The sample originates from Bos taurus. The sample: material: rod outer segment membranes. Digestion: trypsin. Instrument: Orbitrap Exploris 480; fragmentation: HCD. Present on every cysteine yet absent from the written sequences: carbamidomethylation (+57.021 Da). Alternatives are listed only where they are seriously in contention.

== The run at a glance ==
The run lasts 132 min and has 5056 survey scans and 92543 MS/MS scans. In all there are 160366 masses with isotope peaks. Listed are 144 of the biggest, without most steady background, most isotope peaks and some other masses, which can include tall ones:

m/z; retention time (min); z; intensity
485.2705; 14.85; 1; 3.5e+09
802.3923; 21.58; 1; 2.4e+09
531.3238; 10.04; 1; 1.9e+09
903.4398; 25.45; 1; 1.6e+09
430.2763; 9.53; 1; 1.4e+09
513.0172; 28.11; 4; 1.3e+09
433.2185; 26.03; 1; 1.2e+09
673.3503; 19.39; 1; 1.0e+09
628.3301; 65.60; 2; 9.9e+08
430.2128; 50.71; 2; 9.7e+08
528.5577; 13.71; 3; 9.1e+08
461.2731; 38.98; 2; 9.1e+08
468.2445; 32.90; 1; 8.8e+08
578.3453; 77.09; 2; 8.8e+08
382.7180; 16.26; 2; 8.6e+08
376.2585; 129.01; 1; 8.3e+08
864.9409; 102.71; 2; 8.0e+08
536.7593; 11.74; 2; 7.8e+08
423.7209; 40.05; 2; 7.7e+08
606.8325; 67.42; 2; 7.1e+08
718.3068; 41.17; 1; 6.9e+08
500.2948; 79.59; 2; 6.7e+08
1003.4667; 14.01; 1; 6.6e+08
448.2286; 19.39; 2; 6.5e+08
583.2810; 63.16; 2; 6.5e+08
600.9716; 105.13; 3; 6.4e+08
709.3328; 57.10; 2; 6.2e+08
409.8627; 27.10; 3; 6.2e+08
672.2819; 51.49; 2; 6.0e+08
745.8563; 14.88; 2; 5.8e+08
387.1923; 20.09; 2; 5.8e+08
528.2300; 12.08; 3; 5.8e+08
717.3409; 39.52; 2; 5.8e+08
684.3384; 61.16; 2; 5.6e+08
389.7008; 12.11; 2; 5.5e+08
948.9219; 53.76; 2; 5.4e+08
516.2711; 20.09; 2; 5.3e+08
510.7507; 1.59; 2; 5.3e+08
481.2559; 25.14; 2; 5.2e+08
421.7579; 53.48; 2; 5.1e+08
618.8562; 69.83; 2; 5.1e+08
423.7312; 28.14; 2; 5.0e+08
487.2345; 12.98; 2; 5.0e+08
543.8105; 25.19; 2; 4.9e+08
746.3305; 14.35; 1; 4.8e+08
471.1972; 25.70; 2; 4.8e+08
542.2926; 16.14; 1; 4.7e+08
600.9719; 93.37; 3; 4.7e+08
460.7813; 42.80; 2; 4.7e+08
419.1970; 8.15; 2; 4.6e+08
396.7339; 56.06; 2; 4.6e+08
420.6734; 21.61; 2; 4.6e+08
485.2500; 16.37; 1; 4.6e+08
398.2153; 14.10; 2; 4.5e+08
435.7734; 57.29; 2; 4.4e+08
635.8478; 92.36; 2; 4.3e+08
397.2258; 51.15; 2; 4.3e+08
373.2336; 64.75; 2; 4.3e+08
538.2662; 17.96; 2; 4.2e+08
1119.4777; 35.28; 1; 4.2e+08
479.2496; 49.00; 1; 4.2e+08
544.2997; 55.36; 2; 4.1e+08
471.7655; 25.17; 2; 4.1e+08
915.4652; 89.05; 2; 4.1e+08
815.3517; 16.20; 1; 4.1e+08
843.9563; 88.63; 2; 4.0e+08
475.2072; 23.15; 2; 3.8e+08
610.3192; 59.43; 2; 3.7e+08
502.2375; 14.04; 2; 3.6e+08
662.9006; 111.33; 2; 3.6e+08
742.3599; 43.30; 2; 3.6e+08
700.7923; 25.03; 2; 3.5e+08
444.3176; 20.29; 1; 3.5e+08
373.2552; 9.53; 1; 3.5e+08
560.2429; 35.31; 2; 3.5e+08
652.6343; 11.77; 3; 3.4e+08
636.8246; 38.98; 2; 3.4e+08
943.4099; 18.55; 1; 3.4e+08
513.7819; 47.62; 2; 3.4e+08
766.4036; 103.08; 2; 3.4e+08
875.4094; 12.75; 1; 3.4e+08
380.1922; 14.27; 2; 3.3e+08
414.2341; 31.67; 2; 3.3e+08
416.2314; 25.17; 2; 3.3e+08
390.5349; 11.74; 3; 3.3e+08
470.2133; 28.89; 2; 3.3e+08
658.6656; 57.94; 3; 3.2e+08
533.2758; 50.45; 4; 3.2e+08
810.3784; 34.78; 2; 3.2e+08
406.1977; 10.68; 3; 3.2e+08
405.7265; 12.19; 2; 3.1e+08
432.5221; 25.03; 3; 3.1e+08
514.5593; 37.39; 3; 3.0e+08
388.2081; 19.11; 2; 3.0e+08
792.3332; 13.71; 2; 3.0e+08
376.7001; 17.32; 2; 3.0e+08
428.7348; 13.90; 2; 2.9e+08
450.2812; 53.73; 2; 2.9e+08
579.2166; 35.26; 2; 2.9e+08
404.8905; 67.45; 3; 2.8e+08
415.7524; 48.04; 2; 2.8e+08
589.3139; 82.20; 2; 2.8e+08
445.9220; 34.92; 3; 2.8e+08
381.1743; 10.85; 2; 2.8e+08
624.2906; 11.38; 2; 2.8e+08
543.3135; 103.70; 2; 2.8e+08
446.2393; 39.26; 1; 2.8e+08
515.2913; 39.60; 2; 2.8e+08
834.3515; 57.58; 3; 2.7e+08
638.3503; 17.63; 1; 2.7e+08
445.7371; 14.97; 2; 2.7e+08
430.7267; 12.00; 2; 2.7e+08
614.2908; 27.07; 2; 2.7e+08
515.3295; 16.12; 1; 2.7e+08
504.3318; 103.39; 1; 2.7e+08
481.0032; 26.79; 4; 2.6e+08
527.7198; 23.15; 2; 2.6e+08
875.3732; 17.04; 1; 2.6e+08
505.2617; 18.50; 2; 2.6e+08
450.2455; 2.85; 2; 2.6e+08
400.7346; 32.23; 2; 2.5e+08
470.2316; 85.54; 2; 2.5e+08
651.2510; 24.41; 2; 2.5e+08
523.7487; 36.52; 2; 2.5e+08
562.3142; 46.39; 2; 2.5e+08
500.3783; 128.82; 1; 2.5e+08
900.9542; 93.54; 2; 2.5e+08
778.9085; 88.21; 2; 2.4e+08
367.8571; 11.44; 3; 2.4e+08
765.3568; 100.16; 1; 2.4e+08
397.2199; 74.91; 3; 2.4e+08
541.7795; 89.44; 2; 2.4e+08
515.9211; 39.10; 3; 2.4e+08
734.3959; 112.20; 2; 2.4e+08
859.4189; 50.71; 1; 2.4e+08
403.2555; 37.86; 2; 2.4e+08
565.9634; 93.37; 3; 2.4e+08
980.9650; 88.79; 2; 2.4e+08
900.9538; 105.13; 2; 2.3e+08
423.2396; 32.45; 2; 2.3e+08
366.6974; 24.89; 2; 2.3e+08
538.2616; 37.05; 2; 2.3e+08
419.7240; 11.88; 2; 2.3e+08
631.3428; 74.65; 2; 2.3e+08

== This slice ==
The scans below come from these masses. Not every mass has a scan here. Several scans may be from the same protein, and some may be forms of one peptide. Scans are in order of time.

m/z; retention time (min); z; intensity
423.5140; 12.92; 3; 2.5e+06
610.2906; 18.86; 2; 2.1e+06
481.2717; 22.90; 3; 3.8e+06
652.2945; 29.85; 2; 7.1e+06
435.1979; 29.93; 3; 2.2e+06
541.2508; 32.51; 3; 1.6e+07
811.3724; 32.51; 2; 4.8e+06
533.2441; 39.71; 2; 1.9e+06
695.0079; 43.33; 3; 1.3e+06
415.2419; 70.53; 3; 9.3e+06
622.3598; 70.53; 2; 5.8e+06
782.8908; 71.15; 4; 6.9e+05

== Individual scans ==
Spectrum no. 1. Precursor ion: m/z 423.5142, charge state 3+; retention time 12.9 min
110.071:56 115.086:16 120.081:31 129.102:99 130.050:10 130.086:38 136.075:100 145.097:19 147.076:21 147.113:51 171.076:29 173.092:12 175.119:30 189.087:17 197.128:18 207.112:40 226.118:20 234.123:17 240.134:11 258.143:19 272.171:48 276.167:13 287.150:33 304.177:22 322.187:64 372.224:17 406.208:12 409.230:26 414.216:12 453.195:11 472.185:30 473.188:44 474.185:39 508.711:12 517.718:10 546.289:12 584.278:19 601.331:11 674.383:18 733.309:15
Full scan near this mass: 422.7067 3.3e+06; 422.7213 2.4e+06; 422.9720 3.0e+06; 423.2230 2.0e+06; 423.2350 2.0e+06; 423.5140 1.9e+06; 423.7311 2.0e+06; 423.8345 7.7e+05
Interpretation: AYEDDEHHPR
Confidence: 99%
Source protein: DnaJ homolog subfamily A member 1 (DNAJA1, Q5E954)
Fragment annotation: 136.075 immonium Y; 110.071 immonium H; 272.171 y2; 207.112 a2; 175.119 y1; 409.230 y3; 508.711 y8-18^2+; 546.289 y4; 453.195 y7^2+; 517.718 y8^2+

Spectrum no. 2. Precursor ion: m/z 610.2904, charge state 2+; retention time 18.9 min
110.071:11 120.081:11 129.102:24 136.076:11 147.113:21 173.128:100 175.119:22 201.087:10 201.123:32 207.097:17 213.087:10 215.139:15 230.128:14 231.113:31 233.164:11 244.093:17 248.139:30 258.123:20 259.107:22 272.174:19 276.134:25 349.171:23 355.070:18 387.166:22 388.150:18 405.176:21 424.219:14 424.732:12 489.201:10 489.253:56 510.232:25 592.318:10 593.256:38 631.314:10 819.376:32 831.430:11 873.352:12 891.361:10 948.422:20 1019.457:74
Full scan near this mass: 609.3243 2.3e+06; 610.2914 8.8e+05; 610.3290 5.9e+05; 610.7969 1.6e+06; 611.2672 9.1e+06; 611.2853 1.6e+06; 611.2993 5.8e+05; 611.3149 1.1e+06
Interpretation: SIAESCRPGDK
Confidence: 75%
Source protein: Succinate dehydrogenase [ubiquinone] flavoprotein subunit, mitochondrial (SDHA, P31039), if the peptide is right
Fragment annotation: 173.128 a2; 1019.457 y9; 201.123 b2; 819.376 y7; 510.232 y9^2+; 129.102 y1-18; 147.113 y1; 948.422 y8

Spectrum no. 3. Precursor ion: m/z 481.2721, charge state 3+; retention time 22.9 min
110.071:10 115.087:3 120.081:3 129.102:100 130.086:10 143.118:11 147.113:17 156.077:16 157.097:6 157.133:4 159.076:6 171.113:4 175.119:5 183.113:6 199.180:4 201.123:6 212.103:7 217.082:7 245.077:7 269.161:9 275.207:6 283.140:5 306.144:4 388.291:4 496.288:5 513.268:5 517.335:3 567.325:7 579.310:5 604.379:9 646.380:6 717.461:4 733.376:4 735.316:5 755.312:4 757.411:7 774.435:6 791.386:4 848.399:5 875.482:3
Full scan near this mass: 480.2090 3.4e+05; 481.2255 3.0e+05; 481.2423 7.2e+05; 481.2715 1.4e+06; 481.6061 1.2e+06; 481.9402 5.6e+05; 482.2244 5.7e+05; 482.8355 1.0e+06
Interpretation: GVKPNATQEELKK
Confidence: 99%
Source protein: DnaJ homolog subfamily A member 1 (DNAJA1, Q5E954)
Fragment annotation: 129.102 a2; 147.113 y1; 130.086 y1-17; 757.411 y6-17; 567.325 b6; 212.103 int. PN; 183.113 b4-17^2+; 646.380 y5; 275.207 y2; 774.435 y6; 157.097 b2; 496.288 b5; 283.140 int. PNA; 579.310 y10^2+; 388.291 y3; 875.482 y7; 517.335 y4

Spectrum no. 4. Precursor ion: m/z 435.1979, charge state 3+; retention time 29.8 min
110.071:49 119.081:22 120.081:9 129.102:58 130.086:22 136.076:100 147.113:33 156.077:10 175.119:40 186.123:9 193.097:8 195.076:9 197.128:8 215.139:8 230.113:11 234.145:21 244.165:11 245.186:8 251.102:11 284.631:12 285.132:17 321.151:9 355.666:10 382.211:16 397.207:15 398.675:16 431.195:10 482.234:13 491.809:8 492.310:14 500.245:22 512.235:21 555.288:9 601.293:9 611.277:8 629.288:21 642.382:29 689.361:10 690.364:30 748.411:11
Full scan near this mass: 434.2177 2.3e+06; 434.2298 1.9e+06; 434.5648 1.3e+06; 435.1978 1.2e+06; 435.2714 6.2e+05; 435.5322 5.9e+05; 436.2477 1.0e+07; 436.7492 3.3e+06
Interpretation: ERVDEYDYSK
Confidence: 99%
Source protein: Succinate dehydrogenase [ubiquinone] flavoprotein subunit, mitochondrial (SDHA, P31039)
Fragment annotation: 136.076 immonium Y; 129.102 y1-18; 147.113 y1; 130.086 y1-17; 500.245 b4; 629.288 b5; 234.145 y2; 512.235 y4; 397.207 y3; 482.234 b4-18; 601.293 a5; 611.277 b5-18

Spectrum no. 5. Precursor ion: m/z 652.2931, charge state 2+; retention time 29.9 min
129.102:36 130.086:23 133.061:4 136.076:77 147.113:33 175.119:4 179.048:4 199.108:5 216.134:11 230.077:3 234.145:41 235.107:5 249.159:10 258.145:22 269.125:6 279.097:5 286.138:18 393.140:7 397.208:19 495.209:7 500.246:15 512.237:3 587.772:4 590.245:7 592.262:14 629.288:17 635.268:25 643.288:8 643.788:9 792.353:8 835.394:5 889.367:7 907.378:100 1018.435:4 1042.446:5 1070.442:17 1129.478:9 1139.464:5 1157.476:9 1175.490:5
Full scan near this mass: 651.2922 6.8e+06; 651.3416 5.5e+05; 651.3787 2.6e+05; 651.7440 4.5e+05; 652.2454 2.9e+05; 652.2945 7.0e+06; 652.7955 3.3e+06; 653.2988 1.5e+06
Same neutral mass as scan 4, in a different charge state and at about the same time. Shared peaks include that scan's b4, b5, y1, y2, y3 and y4.
Interpretation: ERVDEYDYSK
Confidence: 99%
Source protein: Succinate dehydrogenase [ubiquinone] flavoprotein subunit, mitochondrial (SDHA, P31039)
Fragment annotation: 907.378 b7; 136.076 immonium Y; 234.145 y2; 129.102 y1-18; 147.113 y1; 130.086 y1-17; 397.208 y3; 1070.442 b8; 629.288 b5; 500.246 b4; 216.134 y2-18; 643.788 precursor-18^2+ iso1; 1129.478 a9; 1157.476 b9; 643.288 precursor-18^2+; 792.353 b6; 495.209 y4-17; 889.367 b7-18; 269.125 b2-17; 1042.446 a8; 279.097 int. YD; 1139.464 b9-18; 1018.435 y8; 587.772 y9^2+; 512.237 y4

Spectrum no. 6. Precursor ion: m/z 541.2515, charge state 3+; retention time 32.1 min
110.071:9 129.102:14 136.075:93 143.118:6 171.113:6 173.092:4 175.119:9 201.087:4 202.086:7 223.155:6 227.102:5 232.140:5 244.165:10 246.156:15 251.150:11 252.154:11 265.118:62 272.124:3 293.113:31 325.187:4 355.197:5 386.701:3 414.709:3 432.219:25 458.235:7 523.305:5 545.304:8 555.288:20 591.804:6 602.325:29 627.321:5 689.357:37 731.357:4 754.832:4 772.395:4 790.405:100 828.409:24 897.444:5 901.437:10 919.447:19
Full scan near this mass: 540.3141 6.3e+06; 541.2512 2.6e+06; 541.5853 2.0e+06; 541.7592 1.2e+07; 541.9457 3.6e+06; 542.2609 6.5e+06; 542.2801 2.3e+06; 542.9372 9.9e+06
Interpretation: IGQECHDVQPPEGR
Confidence: 90%
Source protein: Pleckstrin homology domain containing B1 (PLEKHB1, A0ABZ3NNR8)
Fragment annotation: 555.288 y5; 110.071 immonium H; 175.119 y1; 458.235 y4; 171.113 b2; 143.118 a2; 232.140 y2; 897.444 y8; 754.832 y13^2+
Apparently also in the isolation window: YETSGIGEAR [z=2] - 246.156 y2; 293.113 b2; 432.219 y4; 545.304 y5; 602.325 y6; 689.357 y7; 790.405 y8; 919.447 y9

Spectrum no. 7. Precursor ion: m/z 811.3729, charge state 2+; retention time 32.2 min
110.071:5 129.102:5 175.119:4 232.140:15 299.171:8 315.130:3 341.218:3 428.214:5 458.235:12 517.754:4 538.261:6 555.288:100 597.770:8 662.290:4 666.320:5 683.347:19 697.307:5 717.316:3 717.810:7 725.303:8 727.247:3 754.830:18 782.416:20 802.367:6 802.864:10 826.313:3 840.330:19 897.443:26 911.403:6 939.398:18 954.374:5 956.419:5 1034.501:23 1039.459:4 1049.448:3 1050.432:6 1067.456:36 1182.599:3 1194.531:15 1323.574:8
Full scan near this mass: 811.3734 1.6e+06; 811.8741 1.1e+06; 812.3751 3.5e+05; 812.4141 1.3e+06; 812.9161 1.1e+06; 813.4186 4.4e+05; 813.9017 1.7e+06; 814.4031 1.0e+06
The same neutral mass as scan 6, at another charge and at about the same time. Recurring here: that scan's y1, y2, y4, y5, y8 and y13^2+.
Interpretation: IGQECHDVQPPEGR
Confidence: 99%
Source protein: Pleckstrin homology domain containing B1 (PLEKHB1, A0ABZ3NNR8)
Fragment annotation: 555.288 y5; 1067.456 b9; 897.443 y8; 1034.501 y9; 782.416 y7; 840.330 b7; 683.347 y6; 754.830 y13^2+; 939.398 b8; 232.140 y2; 1194.531 y10; 458.235 y4; 802.864 precursor-17^2+; 597.770 y10^2+; 1323.574 y11; 725.303 b6; 299.171 b3; 717.810 y12-17^2+; 538.261 y5-17; 911.403 a8; 802.367 precursor-18^2+; 1050.432 b9-17; 666.320 y6-17; 697.307 a6; 428.214 b4; 110.071 immonium H; 517.754 y9^2+; 1039.459 a9; 662.290 y11^2+; 175.119 y1; 717.316 y12-18^2+; 315.130 int. GQE; 1049.448 b9-18

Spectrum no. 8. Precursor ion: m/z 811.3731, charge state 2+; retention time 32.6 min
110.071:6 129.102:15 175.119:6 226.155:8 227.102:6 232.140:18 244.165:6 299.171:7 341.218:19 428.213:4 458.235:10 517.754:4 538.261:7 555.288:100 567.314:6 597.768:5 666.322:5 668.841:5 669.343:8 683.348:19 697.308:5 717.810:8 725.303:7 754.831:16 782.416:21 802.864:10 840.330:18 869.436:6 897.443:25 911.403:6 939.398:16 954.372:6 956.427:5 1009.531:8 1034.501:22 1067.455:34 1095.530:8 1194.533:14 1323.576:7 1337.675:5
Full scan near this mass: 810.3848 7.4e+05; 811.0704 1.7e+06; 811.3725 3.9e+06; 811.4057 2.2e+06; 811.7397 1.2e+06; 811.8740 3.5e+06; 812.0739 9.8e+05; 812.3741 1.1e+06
The same precursor as scan 7 and at about the same time. Recurring here: scan 7's y7, y8, y9, y9^2+, y10, y10^2+, y11 and y13^2+.
Interpretation: IGQECHDVQPPEGR
Confidence: 99%
Source protein: Pleckstrin homology domain containing B1 (PLEKHB1, A0ABZ3NNR8)
Fragment annotation: 555.288 y5; 1067.455 b9; 897.443 y8; 1034.501 y9; 782.416 y7; 683.348 y6; 840.330 b7; 232.140 y2; 754.831 y13^2+; 939.398 b8; 1194.533 y10; 802.864 precursor-17^2+; 458.235 y4; 717.810 y12-17^2+; 299.171 b3; 1323.576 y11; 725.303 b6; 538.261 y5-17; 175.119 y1; 110.071 immonium H; 911.403 a8; 227.102 int. PE; 597.768 y10^2+; 697.308 a6; 666.322 y6-17; 428.213 b4; 517.754 y9^2+

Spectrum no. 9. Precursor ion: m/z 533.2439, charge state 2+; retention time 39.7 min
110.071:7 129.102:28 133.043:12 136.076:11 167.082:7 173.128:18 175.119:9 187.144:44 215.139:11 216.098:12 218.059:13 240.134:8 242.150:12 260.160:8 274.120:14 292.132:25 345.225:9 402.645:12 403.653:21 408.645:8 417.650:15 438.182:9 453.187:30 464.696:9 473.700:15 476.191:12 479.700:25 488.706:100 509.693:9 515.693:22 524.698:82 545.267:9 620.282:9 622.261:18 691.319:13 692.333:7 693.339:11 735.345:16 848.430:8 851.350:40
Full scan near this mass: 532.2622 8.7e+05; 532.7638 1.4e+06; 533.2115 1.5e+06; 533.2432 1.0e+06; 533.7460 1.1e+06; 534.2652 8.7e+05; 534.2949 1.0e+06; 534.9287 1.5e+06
Interpretation: GCLITEGCR
Confidence: 90%
Source protein: Succinate dehydrogenase [ubiquinone] flavoprotein subunit, mitochondrial (SDHA, P31039)
Fragment annotation: 622.261 y5; 735.345 y6; 218.059 b2; 133.043 immonium C(cam); 175.119 y1; 848.430 y7

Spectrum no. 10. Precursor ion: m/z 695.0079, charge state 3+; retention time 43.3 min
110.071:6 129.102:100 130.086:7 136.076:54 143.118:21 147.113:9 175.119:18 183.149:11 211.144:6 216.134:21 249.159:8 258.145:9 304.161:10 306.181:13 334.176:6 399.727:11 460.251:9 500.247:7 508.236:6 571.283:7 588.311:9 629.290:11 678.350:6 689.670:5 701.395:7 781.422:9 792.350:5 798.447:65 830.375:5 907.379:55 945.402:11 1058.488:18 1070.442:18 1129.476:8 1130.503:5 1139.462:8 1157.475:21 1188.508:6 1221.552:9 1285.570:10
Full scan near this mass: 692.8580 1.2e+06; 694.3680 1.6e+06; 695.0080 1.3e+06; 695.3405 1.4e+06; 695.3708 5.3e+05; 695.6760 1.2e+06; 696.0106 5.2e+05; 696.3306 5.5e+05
Compared with scan 4, the neutral mass is about 779.43 Da heavier. Recurring here: that scan's b4, b5 and y1.
Interpretation: ERVDEYDYSKPIQGQQK
Confidence: 99%
Source protein: Succinate dehydrogenase [ubiquinone] flavoprotein subunit, mitochondrial (SDHA, P31039)
Fragment annotation: 129.102 y1-18; 798.447 y7; 907.379 b7; 136.076 immonium Y; 1157.475 b9; 216.134 int. SK; 1070.442 b8; 629.290 b5; 399.727 y7^2+; 183.149 int. PI-28; 1285.570 b10; 588.311 y5; 781.422 y7-17; 147.113 y1; 258.145 y2-17; 460.251 y4; 1129.476 a9; 1139.462 b9-18; 130.086 y1-17; 500.247 b4; 571.283 y5-17; 701.395 y6; 211.144 int. PI; 792.350 b6

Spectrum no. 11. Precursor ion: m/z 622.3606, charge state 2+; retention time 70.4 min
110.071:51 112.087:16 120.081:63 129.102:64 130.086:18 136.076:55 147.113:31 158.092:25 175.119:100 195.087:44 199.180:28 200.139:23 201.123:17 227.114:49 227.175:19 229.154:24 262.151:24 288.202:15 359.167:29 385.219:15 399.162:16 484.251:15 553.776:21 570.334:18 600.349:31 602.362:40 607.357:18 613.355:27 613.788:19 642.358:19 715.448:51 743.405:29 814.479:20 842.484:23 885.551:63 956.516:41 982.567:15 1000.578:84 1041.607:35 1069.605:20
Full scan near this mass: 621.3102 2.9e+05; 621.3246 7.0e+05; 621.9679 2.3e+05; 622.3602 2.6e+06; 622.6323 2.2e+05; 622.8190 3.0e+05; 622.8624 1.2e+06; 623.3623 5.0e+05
Interpretation: SRDGLLTVNLR
Confidence: 99%
Source protein: Pleckstrin homology domain containing B1 (PLEKHB1, A0ABZ3NNR8)
Fragment annotation: 175.119 y1; 1000.578 y9; 885.551 y8; 715.448 y6; 227.114 b2-17; 956.516 b9; 602.362 y5; 1041.607 a10; 359.167 b3; 743.405 b7; 199.180 int. LL-28; 613.355 precursor-18^2+; 158.092 y1-17; 1069.605 b10; 642.358 b6; 227.175 int. LL; 570.334 y10-17^2+; 201.123 int. TV; 399.162 b4-17; 112.087 immonium R-17; 982.567 y9-18; 288.202 y2; 385.219 y3-17

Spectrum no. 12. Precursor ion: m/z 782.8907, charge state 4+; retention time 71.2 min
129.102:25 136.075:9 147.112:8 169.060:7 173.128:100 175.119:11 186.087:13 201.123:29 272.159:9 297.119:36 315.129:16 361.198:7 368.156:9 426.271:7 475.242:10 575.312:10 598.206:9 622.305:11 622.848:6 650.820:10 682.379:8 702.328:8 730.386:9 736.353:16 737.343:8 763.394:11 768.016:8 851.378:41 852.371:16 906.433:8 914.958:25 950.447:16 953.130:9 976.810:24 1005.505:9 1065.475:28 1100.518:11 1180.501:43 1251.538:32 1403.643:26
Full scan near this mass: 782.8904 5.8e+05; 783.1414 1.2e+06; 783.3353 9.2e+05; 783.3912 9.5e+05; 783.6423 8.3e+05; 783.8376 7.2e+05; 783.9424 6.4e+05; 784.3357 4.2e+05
Interpretation: SIAESCRPGDKVPSIKPNAGEESVMNLDK
Confidence: 60%
Source protein: Succinate dehydrogenase [ubiquinone] flavoprotein subunit, mitochondrial (SDHA, P31039), if the peptide is right
Fragment annotation: 173.128 a2; 201.123 b2; 1403.643 y13; 129.102 y1-18; 914.958 y17^2+; 976.810 y27^3+; 650.820 b12^2+; 953.130 y26^3+; 272.159 b3; 147.112 y1; 702.328 y13^2+; 426.271 int. PSIK

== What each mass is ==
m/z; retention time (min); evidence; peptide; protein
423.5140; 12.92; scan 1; AYEDDEHHPR; DNAJA1
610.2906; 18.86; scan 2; SIAESCRPGDK (uncertain); SDHA, if the peptide is right
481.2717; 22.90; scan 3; GVKPNATQEELKK; DNAJA1
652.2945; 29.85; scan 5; ERVDEYDYSK; SDHA
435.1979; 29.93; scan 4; ERVDEYDYSK; SDHA
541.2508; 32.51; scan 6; IGQECHDVQPPEGR; PLEKHB1
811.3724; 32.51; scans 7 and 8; IGQECHDVQPPEGR; PLEKHB1
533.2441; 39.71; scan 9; GCLITEGCR; SDHA
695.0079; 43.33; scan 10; ERVDEYDYSKPIQGQQK; SDHA
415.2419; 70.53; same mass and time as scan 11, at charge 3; SRDGLLTVNLR; PLEKHB1
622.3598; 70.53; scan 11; SRDGLLTVNLR; PLEKHB1
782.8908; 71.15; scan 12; SIAESCRPGDKVPSIKPNAGEESVMNLDK (uncertain); SDHA, if the peptide is right

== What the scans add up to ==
- Scans 1 and 3: 2 peptides of DnaJ homolog subfamily A member 1 (DNAJA1, Q5E954). These scans cover residues 12-24 and 380-389 of its 397 residues.
- Scans 4, 5, 9 and 10: 3 peptides of Succinate dehydrogenase [ubiquinone] flavoprotein subunit, mitochondrial (SDHA, P31039). These scans cover residues 305-313 and 600-616 of its 665 residues. Scans 2 and 12 may belong here too.
- Scans 6, 7, 8 and 11: 2 peptides of Pleckstrin homology domain containing B1 (PLEKHB1, A0ABZ3NNR8). These scans cover residues 153-177 of its 319 residues.